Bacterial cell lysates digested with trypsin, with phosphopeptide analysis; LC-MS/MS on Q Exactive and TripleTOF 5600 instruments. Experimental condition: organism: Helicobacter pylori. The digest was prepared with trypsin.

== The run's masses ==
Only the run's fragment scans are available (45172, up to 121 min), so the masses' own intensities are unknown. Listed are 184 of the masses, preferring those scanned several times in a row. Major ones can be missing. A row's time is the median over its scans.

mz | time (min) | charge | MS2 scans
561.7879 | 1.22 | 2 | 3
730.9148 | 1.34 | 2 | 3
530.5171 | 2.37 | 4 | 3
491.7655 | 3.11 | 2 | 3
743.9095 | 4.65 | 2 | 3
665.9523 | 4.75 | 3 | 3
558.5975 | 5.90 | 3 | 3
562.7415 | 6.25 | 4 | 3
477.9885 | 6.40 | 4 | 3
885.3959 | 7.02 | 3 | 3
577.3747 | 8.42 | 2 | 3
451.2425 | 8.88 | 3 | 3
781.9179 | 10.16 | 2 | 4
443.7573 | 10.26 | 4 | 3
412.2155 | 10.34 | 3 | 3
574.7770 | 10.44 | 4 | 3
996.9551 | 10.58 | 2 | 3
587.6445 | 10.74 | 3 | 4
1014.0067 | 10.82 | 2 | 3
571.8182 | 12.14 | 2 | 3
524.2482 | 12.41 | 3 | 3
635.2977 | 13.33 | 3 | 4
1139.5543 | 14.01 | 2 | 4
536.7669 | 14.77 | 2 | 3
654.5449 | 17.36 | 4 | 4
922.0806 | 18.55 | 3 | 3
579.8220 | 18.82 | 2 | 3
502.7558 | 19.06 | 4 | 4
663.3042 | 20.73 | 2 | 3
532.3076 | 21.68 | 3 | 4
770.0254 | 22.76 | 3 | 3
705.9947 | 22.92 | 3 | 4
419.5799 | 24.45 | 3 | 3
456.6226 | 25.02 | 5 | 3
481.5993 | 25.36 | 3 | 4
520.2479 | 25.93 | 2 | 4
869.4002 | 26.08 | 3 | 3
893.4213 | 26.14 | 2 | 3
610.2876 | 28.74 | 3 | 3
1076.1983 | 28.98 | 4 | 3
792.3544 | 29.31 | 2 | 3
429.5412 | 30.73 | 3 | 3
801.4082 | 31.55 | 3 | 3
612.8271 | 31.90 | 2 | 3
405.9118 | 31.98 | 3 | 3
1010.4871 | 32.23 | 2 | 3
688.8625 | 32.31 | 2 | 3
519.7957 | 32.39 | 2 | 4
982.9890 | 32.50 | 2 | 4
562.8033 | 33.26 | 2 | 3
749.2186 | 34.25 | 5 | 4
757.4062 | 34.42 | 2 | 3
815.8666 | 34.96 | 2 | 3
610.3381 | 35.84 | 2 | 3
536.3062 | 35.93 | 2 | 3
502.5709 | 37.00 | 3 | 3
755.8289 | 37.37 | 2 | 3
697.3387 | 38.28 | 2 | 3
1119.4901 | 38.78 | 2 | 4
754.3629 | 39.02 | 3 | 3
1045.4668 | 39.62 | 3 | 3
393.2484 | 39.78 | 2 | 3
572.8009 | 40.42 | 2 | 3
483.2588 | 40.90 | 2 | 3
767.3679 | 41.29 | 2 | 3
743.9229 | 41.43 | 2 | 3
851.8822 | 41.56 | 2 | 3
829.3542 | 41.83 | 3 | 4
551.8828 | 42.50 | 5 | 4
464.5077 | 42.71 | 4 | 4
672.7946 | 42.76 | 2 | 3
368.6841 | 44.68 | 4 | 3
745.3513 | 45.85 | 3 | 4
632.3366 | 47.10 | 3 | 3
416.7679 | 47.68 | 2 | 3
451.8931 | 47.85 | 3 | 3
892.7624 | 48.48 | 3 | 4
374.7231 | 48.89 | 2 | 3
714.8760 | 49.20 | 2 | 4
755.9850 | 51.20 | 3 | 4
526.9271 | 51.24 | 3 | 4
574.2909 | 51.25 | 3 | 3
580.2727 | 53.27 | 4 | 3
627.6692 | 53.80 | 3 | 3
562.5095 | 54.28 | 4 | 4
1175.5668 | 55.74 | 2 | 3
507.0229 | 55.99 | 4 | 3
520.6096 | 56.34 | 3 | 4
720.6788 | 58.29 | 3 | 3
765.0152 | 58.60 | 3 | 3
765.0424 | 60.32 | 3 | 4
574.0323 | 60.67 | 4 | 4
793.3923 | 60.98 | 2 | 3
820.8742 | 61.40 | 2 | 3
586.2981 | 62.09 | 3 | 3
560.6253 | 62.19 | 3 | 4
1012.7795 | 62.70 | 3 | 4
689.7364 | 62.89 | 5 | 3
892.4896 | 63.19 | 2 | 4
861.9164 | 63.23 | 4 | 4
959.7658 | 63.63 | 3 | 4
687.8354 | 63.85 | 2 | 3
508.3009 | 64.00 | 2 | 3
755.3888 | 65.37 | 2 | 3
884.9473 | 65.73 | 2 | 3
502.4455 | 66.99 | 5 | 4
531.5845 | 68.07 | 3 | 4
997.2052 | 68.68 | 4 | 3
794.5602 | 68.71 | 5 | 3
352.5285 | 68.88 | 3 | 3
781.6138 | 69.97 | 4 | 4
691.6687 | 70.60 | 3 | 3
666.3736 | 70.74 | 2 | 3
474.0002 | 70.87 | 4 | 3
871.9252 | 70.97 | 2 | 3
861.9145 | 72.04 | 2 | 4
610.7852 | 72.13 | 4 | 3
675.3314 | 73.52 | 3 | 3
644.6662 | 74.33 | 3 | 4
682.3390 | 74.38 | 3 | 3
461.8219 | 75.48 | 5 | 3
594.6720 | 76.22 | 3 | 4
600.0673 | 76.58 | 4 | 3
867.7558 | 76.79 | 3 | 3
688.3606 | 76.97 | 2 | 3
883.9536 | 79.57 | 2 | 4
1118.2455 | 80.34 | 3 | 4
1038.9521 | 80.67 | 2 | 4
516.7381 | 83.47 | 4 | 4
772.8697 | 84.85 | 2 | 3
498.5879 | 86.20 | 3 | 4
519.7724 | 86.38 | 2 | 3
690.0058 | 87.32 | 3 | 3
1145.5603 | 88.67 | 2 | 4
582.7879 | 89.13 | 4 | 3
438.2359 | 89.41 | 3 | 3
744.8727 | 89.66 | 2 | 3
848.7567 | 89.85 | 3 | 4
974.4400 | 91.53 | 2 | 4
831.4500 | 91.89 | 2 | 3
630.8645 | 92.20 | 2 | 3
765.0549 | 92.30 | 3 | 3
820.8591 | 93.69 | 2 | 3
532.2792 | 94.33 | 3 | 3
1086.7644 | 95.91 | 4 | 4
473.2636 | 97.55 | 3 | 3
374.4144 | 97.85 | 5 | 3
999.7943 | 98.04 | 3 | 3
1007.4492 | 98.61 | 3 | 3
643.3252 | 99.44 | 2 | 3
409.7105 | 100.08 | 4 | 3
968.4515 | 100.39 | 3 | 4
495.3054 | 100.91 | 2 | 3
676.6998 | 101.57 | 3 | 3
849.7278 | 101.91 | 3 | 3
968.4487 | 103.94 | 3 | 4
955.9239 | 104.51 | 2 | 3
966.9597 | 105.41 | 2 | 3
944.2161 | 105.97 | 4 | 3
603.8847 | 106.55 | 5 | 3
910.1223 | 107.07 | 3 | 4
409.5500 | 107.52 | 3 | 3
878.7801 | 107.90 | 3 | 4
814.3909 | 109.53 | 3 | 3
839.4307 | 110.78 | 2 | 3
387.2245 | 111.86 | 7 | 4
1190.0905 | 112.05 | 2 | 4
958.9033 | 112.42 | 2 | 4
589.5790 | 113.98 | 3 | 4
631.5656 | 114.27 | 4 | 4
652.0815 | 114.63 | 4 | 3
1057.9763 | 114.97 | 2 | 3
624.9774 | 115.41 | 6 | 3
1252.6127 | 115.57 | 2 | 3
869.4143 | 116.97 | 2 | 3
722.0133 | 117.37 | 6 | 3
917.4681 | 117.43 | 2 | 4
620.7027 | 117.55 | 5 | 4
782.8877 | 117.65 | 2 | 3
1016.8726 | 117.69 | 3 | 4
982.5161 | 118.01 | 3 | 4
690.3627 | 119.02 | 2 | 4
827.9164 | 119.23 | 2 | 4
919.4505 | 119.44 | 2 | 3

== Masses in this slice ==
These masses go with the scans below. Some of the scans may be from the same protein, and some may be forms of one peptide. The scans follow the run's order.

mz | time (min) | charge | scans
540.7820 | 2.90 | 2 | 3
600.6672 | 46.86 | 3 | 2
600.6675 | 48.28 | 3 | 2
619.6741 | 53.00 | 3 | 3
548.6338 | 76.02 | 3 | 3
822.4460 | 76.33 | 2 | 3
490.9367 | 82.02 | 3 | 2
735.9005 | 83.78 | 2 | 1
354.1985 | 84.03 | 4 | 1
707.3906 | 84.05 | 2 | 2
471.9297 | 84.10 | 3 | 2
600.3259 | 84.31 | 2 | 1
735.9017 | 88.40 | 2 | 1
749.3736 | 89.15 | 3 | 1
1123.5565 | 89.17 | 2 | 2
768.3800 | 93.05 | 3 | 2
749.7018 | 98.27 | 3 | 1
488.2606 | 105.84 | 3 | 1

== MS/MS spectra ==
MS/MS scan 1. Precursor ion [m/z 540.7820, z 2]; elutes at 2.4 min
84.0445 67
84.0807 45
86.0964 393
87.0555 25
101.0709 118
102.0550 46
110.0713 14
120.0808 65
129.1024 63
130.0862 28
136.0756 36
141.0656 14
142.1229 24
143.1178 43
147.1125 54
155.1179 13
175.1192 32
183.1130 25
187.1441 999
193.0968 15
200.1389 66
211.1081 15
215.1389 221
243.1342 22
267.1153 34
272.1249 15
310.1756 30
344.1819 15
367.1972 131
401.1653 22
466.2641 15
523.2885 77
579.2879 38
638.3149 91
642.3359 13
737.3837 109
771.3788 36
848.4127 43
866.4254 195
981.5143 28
Ranking:
1. TLEVN[+0.9840]GVGYK (confidence 0.99)
Protein: Large ribosomal subunit protein uL6 (rplF, P56034)
Labelled peaks: 84.0445 is imm(E-H2O); 84.0807 is imm(K-NH3); 86.0964 is imm(L/I); 102.0550 is imm(E); 129.1024 is y1-H2O+; 130.0862 is y1-NH3+; 136.0756 is imm(Y); 147.1125 is y1+; 187.1441 is a2+; 215.1389 is b2+; 243.1342 is int. LE; 272.1249 is int. VN[+0.9840]G; 310.1756 is y2+; 344.1819 is b3+; 367.1972 is y3+; 401.1653 is int. EVN[+0.9840]G; 466.2641 is y4+; 523.2885 is y5+; 638.3149 is y6+; 737.3837 is y7+; 848.4127 is y8-H2O+; 866.4254 is y8+

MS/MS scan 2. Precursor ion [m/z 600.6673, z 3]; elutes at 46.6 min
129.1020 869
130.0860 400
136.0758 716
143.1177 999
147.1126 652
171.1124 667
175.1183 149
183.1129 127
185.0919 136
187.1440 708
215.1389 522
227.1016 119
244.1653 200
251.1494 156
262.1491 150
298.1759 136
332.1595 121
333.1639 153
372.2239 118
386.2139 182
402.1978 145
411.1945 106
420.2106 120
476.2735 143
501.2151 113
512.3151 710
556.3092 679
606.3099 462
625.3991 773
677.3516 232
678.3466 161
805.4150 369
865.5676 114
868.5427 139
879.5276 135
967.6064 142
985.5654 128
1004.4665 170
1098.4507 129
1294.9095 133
Ranking:
1. RIIEIPSSVQASVEGSK (confidence 0.90)
Protein: Large ribosomal subunit protein uL6 (rplF, P56034)
Labelled peaks: 129.1020 is y1-H2O+; 130.0860 is y1-NH3+; 147.1126 is y1+; 298.1759 is int. IPS; 402.1978 is y4-H2O+; 420.2106 is y4+; 512.3151 is b4+; 606.3099 is y6+; 625.3991 is b5+; 677.3516 is y7+; 805.4150 is y8+

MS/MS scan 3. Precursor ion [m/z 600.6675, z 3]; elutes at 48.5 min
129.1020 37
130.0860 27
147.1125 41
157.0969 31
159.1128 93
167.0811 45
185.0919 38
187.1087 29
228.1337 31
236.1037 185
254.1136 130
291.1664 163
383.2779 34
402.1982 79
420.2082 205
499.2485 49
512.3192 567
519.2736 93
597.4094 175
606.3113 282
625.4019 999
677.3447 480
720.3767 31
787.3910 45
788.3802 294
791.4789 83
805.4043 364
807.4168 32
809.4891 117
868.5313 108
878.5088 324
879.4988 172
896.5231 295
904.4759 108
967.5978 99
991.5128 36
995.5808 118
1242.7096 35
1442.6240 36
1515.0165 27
Same precursor as scan 2, but 2 min later. Recurring here: that scan's b4+, b5+, y1+, y4+, y6+, y7+ and y8+.
Ranking:
1. RIIEIPSSVQASVEGSK (confidence 0.99)
Protein: Large ribosomal subunit protein uL6 (rplF, P56034)
Labelled peaks: 129.1020 is y1-H2O+; 130.0860 is y1-NH3+; 147.1125 is y1+; 157.0969 is int. PS-CO; 159.1128 is int. SV-CO; 167.0811 is int. PS-H2O; 185.0919 is int. PS; 187.1087 is int. SV; 228.1337 is int. VQ; 291.1664 is y3+; 383.2779 is b3+; 402.1982 is y4-H2O+; 420.2082 is y4+; 499.2485 is int. PSSVQ; 512.3192 is b4+; 519.2736 is y5+; 597.4094 is a5+; 606.3113 is y6+; 625.4019 is b5+; 677.3447 is y7+; 787.3910 is y8-H2O+; 788.3802 is y8-NH3+; 791.4789 is b7-H2O+; 805.4043 is y8+; 809.4891 is b7+; 868.5313 is a8+; 878.5088 is b8-H2O+; 879.4988 is b8-NH3+; 896.5231 is b8+; 904.4759 is y9+; 967.5978 is a9+; 991.5128 is y10+; 995.5808 is b9+

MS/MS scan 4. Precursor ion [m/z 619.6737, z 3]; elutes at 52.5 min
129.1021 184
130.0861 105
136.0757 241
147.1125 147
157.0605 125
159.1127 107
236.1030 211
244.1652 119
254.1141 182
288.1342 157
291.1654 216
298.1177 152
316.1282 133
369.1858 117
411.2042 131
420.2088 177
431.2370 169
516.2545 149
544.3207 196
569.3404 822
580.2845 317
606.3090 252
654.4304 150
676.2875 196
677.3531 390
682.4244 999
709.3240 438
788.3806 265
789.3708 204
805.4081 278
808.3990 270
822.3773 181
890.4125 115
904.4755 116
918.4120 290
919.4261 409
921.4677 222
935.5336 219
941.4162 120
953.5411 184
Ranking:
1. [+57.0215]-RIIEIPSSVQASVEGSK (confidence 0.50)
2. RIIE[+57.0215]IPSSVQASVEGSK (confidence 0.15)
3. something unlisted (confidence 0.35)
Protein: Large ribosomal subunit protein uL6 (rplF, P56034), if the peptide is right
Labelled peaks (top candidate): 129.1021 is y1-H2O+; 130.0861 is y1-NH3+; 147.1125 is y1+; 291.1654 is y3+; 420.2088 is y4+; 569.3404 is b4+; 606.3090 is y6+; 654.4304 is a5+; 682.4244 is b5+; 788.3806 is y8-NH3+; 805.4081 is y8+; 904.4755 is y9+; 935.5336 is b8-H2O+; 953.5411 is b8+

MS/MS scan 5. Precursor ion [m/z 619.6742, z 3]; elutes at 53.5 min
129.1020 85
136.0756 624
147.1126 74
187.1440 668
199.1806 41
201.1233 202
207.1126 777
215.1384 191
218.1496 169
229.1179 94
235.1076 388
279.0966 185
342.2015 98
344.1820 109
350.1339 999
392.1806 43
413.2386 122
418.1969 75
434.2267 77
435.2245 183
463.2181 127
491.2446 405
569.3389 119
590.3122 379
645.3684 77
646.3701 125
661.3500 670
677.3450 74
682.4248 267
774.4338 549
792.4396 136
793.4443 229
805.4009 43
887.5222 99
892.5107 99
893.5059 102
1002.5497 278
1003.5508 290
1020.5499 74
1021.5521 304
Ranking:
1. C[+57.0215]LKDLPKDLQSDILAK (confidence 0.85)
2. something unlisted (confidence 0.15)
Labelled peaks: 129.1020 is y1-H2O+; 147.1126 is y1+; 201.1233 is y2-NH3+; 218.1496 is y2+; 646.3701 is y6+; 774.4338 is y7+; 792.4396 is y14++; 887.5222 is y8+; 1002.5497 is y9+; 1003.5508 is y9+ isotope

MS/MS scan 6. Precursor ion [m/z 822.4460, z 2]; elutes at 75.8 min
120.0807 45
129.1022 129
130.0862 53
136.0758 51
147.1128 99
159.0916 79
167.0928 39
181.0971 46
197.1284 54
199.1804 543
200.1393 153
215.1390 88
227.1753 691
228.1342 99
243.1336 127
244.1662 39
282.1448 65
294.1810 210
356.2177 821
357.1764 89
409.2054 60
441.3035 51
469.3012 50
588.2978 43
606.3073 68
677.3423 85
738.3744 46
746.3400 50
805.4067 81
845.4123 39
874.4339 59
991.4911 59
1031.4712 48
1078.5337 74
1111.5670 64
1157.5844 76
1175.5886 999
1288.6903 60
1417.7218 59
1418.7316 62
Against scan 2, this peptide measures about 156.10 Da lighter. Recurring here: that scan's y1+, y6+, y7+ and y8+. Moved by the same mass: scan 2's b4+ to 356.2177 (b3+ here), b5+ to 469.3012 (b4+ here).
Ranking:
1. IIEIPSSVQASVEGSK (confidence 0.99)
Protein: Large ribosomal subunit protein uL6 (rplF, P56034)
Labelled peaks: 129.1022 is y1-H2O+; 130.0862 is y1-NH3+; 147.1128 is y1+; 199.1804 is a2+; 200.1393 is int. VQ-CO; 215.1390 is int. IE-CO; 227.1753 is b2+; 228.1342 is int. VQ; 243.1336 is int. IE; 356.2177 is b3+; 441.3035 is a4+; 469.3012 is b4+; 588.2978 is y12++; 606.3073 is y6+; 677.3423 is y7+; 805.4067 is y8+; 991.4911 is y10+; 1078.5337 is y11+; 1157.5844 is y12-H2O+; 1175.5886 is y12+; 1417.7218 is y14+; 1418.7316 is y14+ isotope

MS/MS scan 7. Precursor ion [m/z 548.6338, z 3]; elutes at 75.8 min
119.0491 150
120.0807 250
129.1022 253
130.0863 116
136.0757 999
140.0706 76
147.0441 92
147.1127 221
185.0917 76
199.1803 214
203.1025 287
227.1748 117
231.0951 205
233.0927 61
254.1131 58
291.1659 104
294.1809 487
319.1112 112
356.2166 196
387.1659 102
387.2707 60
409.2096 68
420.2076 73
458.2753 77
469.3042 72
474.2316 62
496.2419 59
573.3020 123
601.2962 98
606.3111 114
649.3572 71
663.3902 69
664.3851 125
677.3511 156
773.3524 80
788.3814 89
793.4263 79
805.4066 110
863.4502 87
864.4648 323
Same neutral mass as scan 6, in a different charge state and at about the same time. Shared peaks include scan 6's b2+, b3+, b4+, y1+, y6+, y7+ and y8+.
Ranking:
1. IIEIPSSVQASVEGSK (confidence 0.99)
Protein: Large ribosomal subunit protein uL6 (rplF, P56034)
Labelled peaks: 129.1022 is y1-H2O+; 130.0863 is y1-NH3+; 147.1127 is y1+; 199.1803 is a2+; 227.1748 is b2+; 291.1659 is y3+; 356.2166 is b3+; 420.2076 is y4+; 469.3042 is b4+; 606.3111 is y6+; 677.3511 is y7+; 788.3814 is y8-NH3+; 805.4066 is y8+

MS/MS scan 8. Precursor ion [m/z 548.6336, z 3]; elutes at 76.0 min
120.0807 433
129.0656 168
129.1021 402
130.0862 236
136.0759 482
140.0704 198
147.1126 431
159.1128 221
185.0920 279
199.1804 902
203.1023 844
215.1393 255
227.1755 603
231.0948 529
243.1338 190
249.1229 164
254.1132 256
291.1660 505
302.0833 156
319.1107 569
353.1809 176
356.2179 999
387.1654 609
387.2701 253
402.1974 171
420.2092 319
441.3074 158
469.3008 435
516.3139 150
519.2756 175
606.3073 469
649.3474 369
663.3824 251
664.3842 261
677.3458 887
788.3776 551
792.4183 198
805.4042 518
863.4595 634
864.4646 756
The same precursor as scan 7 and at about the same time. Recurring here: that scan's b3+, b4+, y1+, y3+, y4+, y6+, y7+ and y8+.
Ranking:
1. IIEIPSSVQASVEGSK (confidence 0.99)
Protein: Large ribosomal subunit protein uL6 (rplF, P56034)
Labelled peaks: 129.1021 is y1-H2O+; 130.0862 is y1-NH3+; 147.1126 is y1+; 185.0920 is int. PS; 199.1804 is a2+; 215.1393 is int. IE-CO; 227.1755 is b2+; 243.1338 is int. IE; 291.1660 is y3+; 356.2179 is b3+; 402.1974 is y4-H2O+; 420.2092 is y4+; 441.3074 is a4+; 469.3008 is b4+; 519.2756 is y5+; 606.3073 is y6+; 677.3458 is y7+; 788.3776 is y8-NH3+; 805.4042 is y8+

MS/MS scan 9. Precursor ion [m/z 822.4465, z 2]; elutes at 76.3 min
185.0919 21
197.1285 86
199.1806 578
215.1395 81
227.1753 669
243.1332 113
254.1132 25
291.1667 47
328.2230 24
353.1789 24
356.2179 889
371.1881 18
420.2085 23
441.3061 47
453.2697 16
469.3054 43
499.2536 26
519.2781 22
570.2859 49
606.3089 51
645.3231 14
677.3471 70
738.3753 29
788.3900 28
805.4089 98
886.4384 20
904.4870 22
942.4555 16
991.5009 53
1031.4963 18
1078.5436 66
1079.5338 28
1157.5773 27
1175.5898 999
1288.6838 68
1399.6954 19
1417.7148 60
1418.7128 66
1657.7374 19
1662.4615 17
The same neutral mass as scan 8, in a different charge state and at about the same time. The peaks in common include scan 8's b3+, b4+, y3+, y4+, y5+, y6+, y7+ and y8+.
Ranking:
1. IIEIPSSVQASVEGSK (confidence 0.99)
Protein: Large ribosomal subunit protein uL6 (rplF, P56034)
Labelled peaks: 185.0919 is int. PS; 199.1806 is a2+; 215.1395 is int. IE-CO; 227.1753 is b2+; 243.1332 is int. IE; 291.1667 is y3+; 328.2230 is a3+; 356.2179 is b3+; 420.2085 is y4+; 441.3061 is a4+; 453.2697 is int. IEIP; 469.3054 is b4+; 499.2536 is int. PSSVQ; 519.2781 is y5+; 570.2859 is int. PSSVQA; 606.3089 is y6+; 677.3471 is y7+; 805.4089 is y8+; 991.5009 is y10+; 1078.5436 is y11+; 1157.5773 is y12-H2O+; 1175.5898 is y12+; 1288.6838 is y13+; 1399.6954 is y14-H2O+; 1417.7148 is y14+; 1418.7128 is y14+ isotope

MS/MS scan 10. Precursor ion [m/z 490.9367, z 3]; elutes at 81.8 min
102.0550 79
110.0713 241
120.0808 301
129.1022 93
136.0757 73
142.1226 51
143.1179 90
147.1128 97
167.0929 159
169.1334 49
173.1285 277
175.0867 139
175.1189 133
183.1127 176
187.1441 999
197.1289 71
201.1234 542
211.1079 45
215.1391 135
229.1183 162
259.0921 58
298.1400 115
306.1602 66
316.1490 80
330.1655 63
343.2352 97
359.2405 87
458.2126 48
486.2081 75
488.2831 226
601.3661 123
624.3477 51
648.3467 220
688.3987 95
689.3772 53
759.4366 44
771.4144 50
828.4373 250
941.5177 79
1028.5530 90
Ranking:
1. TLDLSLGFSH[+57.0215]PVK (confidence 0.75)
2. something unlisted (confidence 0.25)
Protein: Large ribosomal subunit protein uL6 (rplF, P56034), if the peptide is right
Labelled peaks: 110.0713 is imm(H); 120.0808 is imm(F); 129.1022 is y1-H2O+; 147.1128 is y1+; 173.1285 is int. LS-CO; 183.1127 is int. LS-H2O; 187.1441 is a2+; 197.1289 is b2-H2O+; 201.1234 is int. LS; 215.1391 is b2+; 229.1183 is int. LD; 298.1400 is int. DLS-H2O; 316.1490 is int. DLS; 330.1655 is b3+; 343.2352 is y3+; 486.2081 is int. GFSH[+57.0215]; 624.3477 is y5+; 771.4144 is y6+; 828.4373 is y7+; 941.5177 is y8+; 1028.5530 is y9+

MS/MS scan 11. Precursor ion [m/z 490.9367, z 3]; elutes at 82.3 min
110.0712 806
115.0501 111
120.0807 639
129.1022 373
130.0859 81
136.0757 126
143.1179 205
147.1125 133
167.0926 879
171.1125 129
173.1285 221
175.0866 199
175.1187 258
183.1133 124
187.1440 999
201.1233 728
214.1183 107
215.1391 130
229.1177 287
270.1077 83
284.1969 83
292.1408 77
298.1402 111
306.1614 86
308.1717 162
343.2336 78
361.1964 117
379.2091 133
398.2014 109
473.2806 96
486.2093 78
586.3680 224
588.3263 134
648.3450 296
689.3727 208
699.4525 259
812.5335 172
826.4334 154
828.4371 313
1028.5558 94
Ranking:
1. TLDLSLGFSH[+57.0215]PVK (confidence 0.35)
2. something unlisted (confidence 0.65)
Protein: Large ribosomal subunit protein uL6 (rplF, P56034), if the peptide is right
Labelled peaks: 110.0712 is imm(H); 120.0807 is imm(F); 129.1022 is y1-H2O+; 130.0859 is y1-NH3+; 147.1125 is y1+; 187.1440 is a2+; 215.1391 is b2+; 343.2336 is y3+; 486.2093 is int. GFSH[+57.0215]; 828.4371 is y7+; 1028.5558 is y9+

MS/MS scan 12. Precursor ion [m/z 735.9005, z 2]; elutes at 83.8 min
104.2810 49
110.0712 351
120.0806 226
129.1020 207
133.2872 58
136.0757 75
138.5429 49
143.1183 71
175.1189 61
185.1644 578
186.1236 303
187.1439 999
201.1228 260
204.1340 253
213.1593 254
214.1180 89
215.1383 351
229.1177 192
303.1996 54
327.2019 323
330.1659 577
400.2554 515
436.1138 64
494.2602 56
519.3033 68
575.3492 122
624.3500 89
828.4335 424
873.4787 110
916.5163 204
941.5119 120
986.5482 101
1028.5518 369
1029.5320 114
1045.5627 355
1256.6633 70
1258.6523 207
Ranking: not identified

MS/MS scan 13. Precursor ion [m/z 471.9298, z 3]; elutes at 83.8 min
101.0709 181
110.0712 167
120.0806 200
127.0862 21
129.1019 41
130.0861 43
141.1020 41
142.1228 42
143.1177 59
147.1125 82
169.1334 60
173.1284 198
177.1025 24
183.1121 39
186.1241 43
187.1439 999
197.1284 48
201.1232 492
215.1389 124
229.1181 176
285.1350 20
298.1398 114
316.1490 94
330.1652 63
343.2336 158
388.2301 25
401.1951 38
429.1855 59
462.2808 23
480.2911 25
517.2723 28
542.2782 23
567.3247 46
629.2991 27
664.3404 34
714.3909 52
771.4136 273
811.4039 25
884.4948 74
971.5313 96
Ranking:
1. TLDLSLGFSHPVK (confidence 0.99)
Protein: Large ribosomal subunit protein uL6 (rplF, P56034)
Labelled peaks: 110.0712 is imm(H); 120.0806 is imm(F); 129.1019 is y1-H2O+; 130.0861 is y1-NH3+; 147.1125 is y1+; 173.1284 is int. LS-CO; 183.1121 is int. LS-H2O; 187.1439 is a2+; 197.1284 is b2-H2O+; 201.1232 is int. LS; 215.1389 is b2+; 229.1181 is int. LD; 298.1398 is int. DLS-H2O; 316.1490 is int. DLS; 330.1652 is b3+; 343.2336 is y3+; 429.1855 is int. GFSH; 462.2808 is y4-H2O+; 480.2911 is y4+; 567.3247 is y5+; 714.3909 is y6+; 771.4136 is y7+; 884.4948 is y8+; 971.5313 is y9+
Probable second peptide in the scan: NVGDRPVQIGSHFHFFEVNR, charge 5, m/z 471.84; its peaks: 388.2301 is y3+; 517.2723 is y4+; 664.3404 is y5+; 811.4039 is y6+

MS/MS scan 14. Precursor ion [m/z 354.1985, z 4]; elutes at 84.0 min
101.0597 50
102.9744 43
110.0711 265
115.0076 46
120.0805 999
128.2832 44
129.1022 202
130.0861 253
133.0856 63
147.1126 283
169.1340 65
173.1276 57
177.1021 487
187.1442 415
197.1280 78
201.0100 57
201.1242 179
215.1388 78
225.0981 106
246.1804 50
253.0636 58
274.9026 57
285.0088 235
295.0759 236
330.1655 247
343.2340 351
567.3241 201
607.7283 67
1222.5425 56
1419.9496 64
Same neutral mass as scan 13, in a different charge state and at about the same time. Shared peaks include scan 13's b2+, b3+, y1+, y3+ and y5+.
Ranking:
1. TLDLSLGFSHPVK (confidence 0.99)
Protein: Large ribosomal subunit protein uL6 (rplF, P56034)
Labelled peaks: 110.0711 is imm(H); 120.0805 is imm(F); 129.1022 is y1-H2O+; 130.0861 is y1-NH3+; 147.1126 is y1+; 173.1276 is int. LS-CO; 187.1442 is a2+; 197.1280 is b2-H2O+; 201.1242 is int. LS; 215.1388 is b2+; 225.0981 is int. SH; 246.1804 is y2+; 330.1655 is b3+; 343.2340 is y3+; 567.3241 is y5+

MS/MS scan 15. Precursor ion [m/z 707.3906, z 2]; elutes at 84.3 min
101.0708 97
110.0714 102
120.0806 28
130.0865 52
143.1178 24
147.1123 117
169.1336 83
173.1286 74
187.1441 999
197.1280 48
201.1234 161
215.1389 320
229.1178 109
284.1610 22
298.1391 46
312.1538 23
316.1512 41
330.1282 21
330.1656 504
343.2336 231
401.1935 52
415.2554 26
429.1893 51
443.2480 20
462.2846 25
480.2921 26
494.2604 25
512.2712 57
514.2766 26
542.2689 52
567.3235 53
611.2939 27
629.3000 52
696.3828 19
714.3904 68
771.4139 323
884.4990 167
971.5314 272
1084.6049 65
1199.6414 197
Same neutral mass as scan 13, in a different charge state and at about the same time. Shared peaks include scan 13's y1+, y3+, y4+, y5+, y6+, y7+, y8+ and y9+.
Ranking:
1. TLDLSLGFSHPVK (confidence 0.99)
Protein: Large ribosomal subunit protein uL6 (rplF, P56034)
Labelled peaks: 110.0714 is imm(H); 120.0806 is imm(F); 130.0865 is y1-NH3+; 147.1123 is y1+; 173.1286 is int. LS-CO; 187.1441 is a2+; 197.1280 is b2-H2O+; 201.1234 is int. LS; 215.1389 is b2+; 229.1178 is int. LD; 298.1391 is int. DLS-H2O; 312.1538 is b3-H2O+; 316.1512 is int. DLS; 330.1656 is b3+; 343.2336 is y3+; 415.2554 is a4+; 429.1893 is int. GFSH; 443.2480 is b4+; 462.2846 is y4-H2O+; 480.2921 is y4+; 512.2712 is b5-H2O+; 567.3235 is y5+; 696.3828 is y6-H2O+; 714.3904 is y6+; 771.4139 is y7+; 884.4990 is y8+; 971.5314 is y9+; 1084.6049 is y10+; 1199.6414 is y11+

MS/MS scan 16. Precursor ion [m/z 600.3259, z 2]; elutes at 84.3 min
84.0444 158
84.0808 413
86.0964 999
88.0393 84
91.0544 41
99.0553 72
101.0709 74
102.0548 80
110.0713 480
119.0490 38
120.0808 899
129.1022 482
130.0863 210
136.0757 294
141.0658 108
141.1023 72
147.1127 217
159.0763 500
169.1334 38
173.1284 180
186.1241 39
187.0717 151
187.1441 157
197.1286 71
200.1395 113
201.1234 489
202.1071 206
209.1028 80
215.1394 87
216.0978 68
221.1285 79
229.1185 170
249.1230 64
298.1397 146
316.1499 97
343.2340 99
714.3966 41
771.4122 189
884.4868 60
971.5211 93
Relative to scan 15, this peptide measures about 214.13 Da lighter. Recurring here: scan 15's y1+, y3+, y6+, y7+, y8+ and y9+. Shifted by that mass: scan 15's b4+ to 229.1185 (b2+ here).
Ranking:
1. DLSLGFSHPVK (confidence 0.99)
Protein: Large ribosomal subunit protein uL6 (rplF, P56034)
Labelled peaks: 84.0808 is imm(K-NH3); 86.0964 is imm(L/I); 88.0393 is a1+; 110.0713 is imm(H); 120.0808 is imm(F); 129.1022 is y1-H2O+; 130.0863 is y1-NH3+; 147.1127 is y1+; 169.1334 is int. PV-CO; 197.1286 is int. PV; 201.1234 is a2+; 229.1185 is b2+; 298.1397 is b3-H2O+; 316.1499 is b3+; 343.2340 is y3+; 714.3966 is y6+; 771.4122 is y7+; 884.4868 is y8+; 971.5211 is y9+

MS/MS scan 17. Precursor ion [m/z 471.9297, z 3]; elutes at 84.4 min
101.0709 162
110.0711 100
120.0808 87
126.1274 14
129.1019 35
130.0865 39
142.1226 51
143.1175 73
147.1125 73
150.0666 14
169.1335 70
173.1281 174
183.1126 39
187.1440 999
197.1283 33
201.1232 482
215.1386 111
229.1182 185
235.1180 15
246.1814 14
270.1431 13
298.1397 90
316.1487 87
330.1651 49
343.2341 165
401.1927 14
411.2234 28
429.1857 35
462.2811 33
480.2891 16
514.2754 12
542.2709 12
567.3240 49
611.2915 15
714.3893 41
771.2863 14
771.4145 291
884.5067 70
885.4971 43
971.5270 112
The same precursor as scan 13. Shared peaks include scan 13's y1+, y3+, y4+, y5+, y6+, y7+, y8+ and y9+.
Ranking:
1. TLDLSLGFSHPVK (confidence 0.99)
Protein: Large ribosomal subunit protein uL6 (rplF, P56034)
Labelled peaks: 110.0711 is imm(H); 120.0808 is imm(F); 129.1019 is y1-H2O+; 130.0865 is y1-NH3+; 147.1125 is y1+; 173.1281 is int. LS-CO; 183.1126 is int. LS-H2O; 187.1440 is a2+; 197.1283 is b2-H2O+; 201.1232 is int. LS; 215.1386 is b2+; 229.1182 is int. LD; 235.1180 is int. HP; 246.1814 is y2+; 298.1397 is int. DLS-H2O; 316.1487 is int. DLS; 330.1651 is b3+; 343.2341 is y3+; 429.1857 is int. GFSH; 462.2811 is y4-H2O+; 480.2891 is y4+; 567.3240 is y5+; 714.3893 is y6+; 771.4145 is y7+; 884.5067 is y8+; 971.5270 is y9+

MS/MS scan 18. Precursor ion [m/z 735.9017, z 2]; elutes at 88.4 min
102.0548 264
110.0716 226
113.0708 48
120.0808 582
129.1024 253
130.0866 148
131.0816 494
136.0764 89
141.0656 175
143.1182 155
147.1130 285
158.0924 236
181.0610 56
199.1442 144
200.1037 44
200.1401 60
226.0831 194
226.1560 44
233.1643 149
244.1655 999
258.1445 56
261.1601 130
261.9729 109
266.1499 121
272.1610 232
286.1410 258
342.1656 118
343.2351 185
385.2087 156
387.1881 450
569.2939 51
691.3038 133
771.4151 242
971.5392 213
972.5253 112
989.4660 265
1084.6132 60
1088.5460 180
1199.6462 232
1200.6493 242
Against scan 13, the neutral mass is about 57.02 Da heavier. The peaks in common include scan 13's y1+, y3+, y7+ and y9+. Shifted by that mass: that scan's b2+ to 272.1610, b3+ to 387.1881.
Ranking:
1. [+57.0215]-TLDLSLGFSHPVK (confidence 0.55)
2. [+57.0215]-TLDLSLGFSHVPK (confidence 0.10)
3. something unlisted (confidence 0.35)
Protein: Large ribosomal subunit protein uL6 (rplF, P56034), if the peptide is right
Labelled peaks (top candidate): 110.0716 is imm(H); 120.0808 is imm(F); 129.1024 is y1-H2O+; 130.0866 is y1-NH3+; 131.0816 is a1+; 147.1130 is y1+; 244.1655 is a2+; 258.1445 is int. SLG; 272.1610 is b2+; 343.2351 is y3+; 387.1881 is b3+; 569.2939 is b5-H2O+; 771.4151 is y7+; 971.5392 is y9+; 1084.6132 is y10+; 1199.6462 is y11+; 1200.6493 is y11+ isotope

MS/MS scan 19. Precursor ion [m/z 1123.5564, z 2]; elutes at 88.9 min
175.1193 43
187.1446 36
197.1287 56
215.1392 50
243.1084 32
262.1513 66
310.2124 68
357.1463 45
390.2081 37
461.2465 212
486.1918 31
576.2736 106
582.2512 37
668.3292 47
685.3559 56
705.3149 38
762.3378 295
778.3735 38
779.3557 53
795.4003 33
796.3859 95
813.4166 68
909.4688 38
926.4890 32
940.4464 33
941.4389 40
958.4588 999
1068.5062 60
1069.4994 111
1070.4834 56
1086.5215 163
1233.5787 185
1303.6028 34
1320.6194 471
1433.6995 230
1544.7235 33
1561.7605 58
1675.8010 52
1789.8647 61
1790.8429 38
Ranking:
1. ITLENNQLSFQPVGEDAQSR (confidence 0.99)
Protein: Large ribosomal subunit protein uL6 (rplF, P56034)
Labelled peaks: 175.1193 is y1+; 187.1446 is a2+; 197.1287 is b2-H2O+; 215.1392 is b2+; 243.1084 is int. NQ; 262.1513 is y2+; 310.2124 is b3-H2O+; 390.2081 is y3+; 461.2465 is y4+; 486.1918 is int. ENNQ; 576.2736 is y5+; 668.3292 is b6-NH3+; 685.3559 is b6+; 705.3149 is y6+; 762.3378 is y7+; 795.4003 is b7-H2O+; 796.3859 is b7-NH3+; 813.4166 is b7+; 909.4688 is b8-NH3+; 926.4890 is b8+; 940.4464 is y9-H2O+; 941.4389 is y9-NH3+; 958.4588 is y9+; 1068.5062 is y10-H2O+; 1069.4994 is y10-NH3+; 1086.5215 is y10+; 1233.5787 is y11+; 1303.6028 is y12-NH3+; 1320.6194 is y12+; 1433.6995 is y13+; 1544.7235 is y14-NH3+; 1561.7605 is y14+; 1675.8010 is y15+; 1789.8647 is y16+

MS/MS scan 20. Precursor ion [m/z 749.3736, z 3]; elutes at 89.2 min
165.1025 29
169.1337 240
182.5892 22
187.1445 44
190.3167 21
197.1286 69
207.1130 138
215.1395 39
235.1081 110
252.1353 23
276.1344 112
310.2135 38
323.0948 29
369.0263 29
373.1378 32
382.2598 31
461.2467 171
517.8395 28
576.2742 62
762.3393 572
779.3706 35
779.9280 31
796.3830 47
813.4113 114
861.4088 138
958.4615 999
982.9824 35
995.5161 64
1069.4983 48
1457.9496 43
The same neutral mass as scan 19, in a different charge state and at about the same time. The peaks in common include scan 19's b2+, b7+, y4+, y5+, y7+ and y9+.
Ranking:
1. ITLENNQLSFQPVGEDAQSR (confidence 0.90)
Protein: Large ribosomal subunit protein uL6 (rplF, P56034)
Labelled peaks: 187.1445 is a2+; 197.1286 is b2-H2O+; 207.1130 is int. SF-CO; 215.1395 is b2+; 235.1081 is int. SF; 276.1344 is int. FQ; 310.2135 is b3-H2O+; 373.1378 is int. GEDA; 461.2467 is y4+; 576.2742 is y5+; 762.3393 is y7+; 796.3830 is b7-NH3+; 813.4113 is b7+; 861.4088 is y8+; 958.4615 is y9+; 995.5161 is b9-H2O+; 1069.4983 is y10-NH3+

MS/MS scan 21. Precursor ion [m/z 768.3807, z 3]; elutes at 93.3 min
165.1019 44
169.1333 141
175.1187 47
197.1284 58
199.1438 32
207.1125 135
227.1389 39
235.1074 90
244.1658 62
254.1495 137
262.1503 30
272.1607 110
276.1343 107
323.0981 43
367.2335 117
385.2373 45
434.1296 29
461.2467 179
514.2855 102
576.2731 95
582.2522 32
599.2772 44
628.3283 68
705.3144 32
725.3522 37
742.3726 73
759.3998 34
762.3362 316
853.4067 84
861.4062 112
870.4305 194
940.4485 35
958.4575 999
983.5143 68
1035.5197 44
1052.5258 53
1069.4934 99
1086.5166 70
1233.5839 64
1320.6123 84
Compared with scan 20, this peptide measures about 57.02 Da heavier. Recurring here: that scan's y4+, y5+, y7+, y8+ and y9+. Shifted by that mass: that scan's b2+ to 272.1607, b7+ to 870.4305.
Ranking:
1. [+57.0215]-ITLENNQLSFQPVGEDAQSR (confidence 0.65)
2. something unlisted (confidence 0.35)
Protein: Large ribosomal subunit protein uL6 (rplF, P56034), if the peptide is right
Labelled peaks: 169.1333 is int. PV-CO; 175.1187 is y1+; 197.1284 is int. PV; 207.1125 is int. SF-CO; 235.1074 is int. SF; 244.1658 is a2+; 254.1495 is b2-H2O+; 262.1503 is y2+; 272.1607 is b2+; 276.1343 is int. FQ; 367.2335 is b3-H2O+; 461.2467 is y4+; 514.2855 is b4+; 576.2731 is y5+; 628.3283 is b5+; 705.3144 is y6+; 725.3522 is b6-NH3+; 742.3726 is b6+; 762.3362 is y7+; 853.4067 is b7-NH3+; 861.4062 is y8+; 870.4305 is b7+; 940.4485 is y9-H2O+; 958.4575 is y9+; 983.5143 is b8+; 1052.5258 is b9-H2O+; 1069.4934 is y10-NH3+; 1086.5166 is y10+; 1233.5839 is y11+; 1320.6123 is y12+

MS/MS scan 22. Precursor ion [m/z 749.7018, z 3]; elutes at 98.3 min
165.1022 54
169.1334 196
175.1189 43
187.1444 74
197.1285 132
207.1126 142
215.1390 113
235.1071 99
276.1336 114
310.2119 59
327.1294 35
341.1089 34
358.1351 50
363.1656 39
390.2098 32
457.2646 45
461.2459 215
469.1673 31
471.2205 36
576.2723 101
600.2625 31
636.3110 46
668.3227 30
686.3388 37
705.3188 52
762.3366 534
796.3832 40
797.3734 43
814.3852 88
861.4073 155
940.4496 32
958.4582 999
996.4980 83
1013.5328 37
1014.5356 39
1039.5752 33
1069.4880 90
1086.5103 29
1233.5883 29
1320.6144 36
Compared with scan 20, the neutral mass is about 0.98 Da heavier. Shared peaks include scan 20's b2+, y4+, y5+, y7+, y8+ and y9+. Shifted by that mass: scan 20's b7+ to 814.3852.
Ranking:
1. ITLEN[+0.9840]NQLSFQPVGEDAQSR (confidence 0.50)
2. ITLENN[+0.9840]QLSFQPVGEDAQSR (confidence 0.45)
Protein: Large ribosomal subunit protein uL6 (rplF, P56034)
Labelled peaks (top candidate): 175.1189 is y1+; 187.1444 is a2+; 197.1285 is b2-H2O+; 207.1126 is int. SF-CO; 215.1390 is b2+; 235.1071 is int. SF; 276.1336 is int. FQ; 310.2119 is b3-H2O+; 358.1351 is int. N[+0.9840]NQ; 363.1656 is int. SFQ; 390.2098 is y3+; 457.2646 is b4+; 461.2459 is y4+; 471.2205 is y9-NH3++; 576.2723 is y5+; 668.3227 is b6-H2O+; 686.3388 is b6+; 705.3188 is y6+; 762.3366 is y7+; 796.3832 is b7-H2O+; 797.3734 is b7-NH3+; 814.3852 is b7+; 861.4073 is y8+; 940.4496 is y9-H2O+; 958.4582 is y9+; 996.4980 is b9-H2O+; 1069.4880 is y10-NH3+; 1086.5103 is y10+; 1233.5883 is y11+; 1320.6144 is y12+

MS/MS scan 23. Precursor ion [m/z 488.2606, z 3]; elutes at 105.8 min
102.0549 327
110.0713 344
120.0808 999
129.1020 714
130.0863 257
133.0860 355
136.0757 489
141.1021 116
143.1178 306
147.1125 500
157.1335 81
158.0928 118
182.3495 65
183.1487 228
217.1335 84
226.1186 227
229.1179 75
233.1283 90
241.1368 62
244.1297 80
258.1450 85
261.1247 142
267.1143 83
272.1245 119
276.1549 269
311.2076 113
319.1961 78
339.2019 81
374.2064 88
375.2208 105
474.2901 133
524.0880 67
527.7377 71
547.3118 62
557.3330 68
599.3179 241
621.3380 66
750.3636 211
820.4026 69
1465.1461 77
Ranking:
1. YPIPAGIEM[+15.9949]VVEK with an M+1 precursor (confidence 0.99)
Protein: Large ribosomal subunit protein uL6 (rplF, P56034)
Labelled peaks: 102.0549 is imm(E); 129.1020 is y1-H2O+; 130.0863 is y1-NH3+; 136.0757 is imm(Y); 147.1125 is y1+; 226.1186 is int. PAG; 233.1283 is a2+; 258.1450 is y2-H2O+; 261.1247 is b2+; 276.1549 is y2+; 339.2019 is int. IPAG; 374.2064 is b3+; 375.2208 is y3+; 474.2901 is y4+; 599.3179 is b6+; 621.3380 is y5+; 750.3636 is y6+

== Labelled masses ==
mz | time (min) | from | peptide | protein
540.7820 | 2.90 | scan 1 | TLEVN[+0.9840]GVGYK | rplF
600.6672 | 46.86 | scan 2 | RIIEIPSSVQASVEGSK | rplF
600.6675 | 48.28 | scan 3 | RIIEIPSSVQASVEGSK | rplF
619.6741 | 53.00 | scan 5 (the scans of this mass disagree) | C[+57.0215]LKDLPKDLQSDILAK | -
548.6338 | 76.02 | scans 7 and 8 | IIEIPSSVQASVEGSK | rplF
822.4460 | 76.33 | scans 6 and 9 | IIEIPSSVQASVEGSK | rplF
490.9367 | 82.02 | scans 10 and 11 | TLDLSLGFSH[+57.0215]PVK (uncertain) | rplF, if the peptide is right
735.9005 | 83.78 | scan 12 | unassigned | -
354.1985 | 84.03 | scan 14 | TLDLSLGFSHPVK | rplF
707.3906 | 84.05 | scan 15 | TLDLSLGFSHPVK | rplF
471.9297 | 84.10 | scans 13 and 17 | TLDLSLGFSHPVK | rplF
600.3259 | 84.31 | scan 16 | DLSLGFSHPVK | rplF
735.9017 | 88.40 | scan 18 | [+57.0215]-TLDLSLGFSHPVK (uncertain) | rplF, if the peptide is right
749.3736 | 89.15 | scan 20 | ITLENNQLSFQPVGEDAQSR | rplF
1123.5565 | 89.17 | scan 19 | ITLENNQLSFQPVGEDAQSR | rplF
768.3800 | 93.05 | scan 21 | [+57.0215]-ITLENNQLSFQPVGEDAQSR (uncertain) | rplF, if the peptide is right
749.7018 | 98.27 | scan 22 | ITLEN[+0.9840]NQLSFQPVGEDAQSR (site uncertain) | rplF
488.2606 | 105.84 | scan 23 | YPIPAGIEM[+15.9949]VVEK with an M+1 precursor | rplF

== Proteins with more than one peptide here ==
- Scans 1, 2, 3, 6, 7, 8, 9, 13, 14, 15, 16, 17, 19, 20, 22 and 23: 7 peptides of Large ribosomal subunit protein uL6 (rplF, P56034). These scans cover residues 7-23, 43-62, 86-95 and 102-127 of its 178 residues. Scans 4, 10, 11, 18 and 21 may belong here too.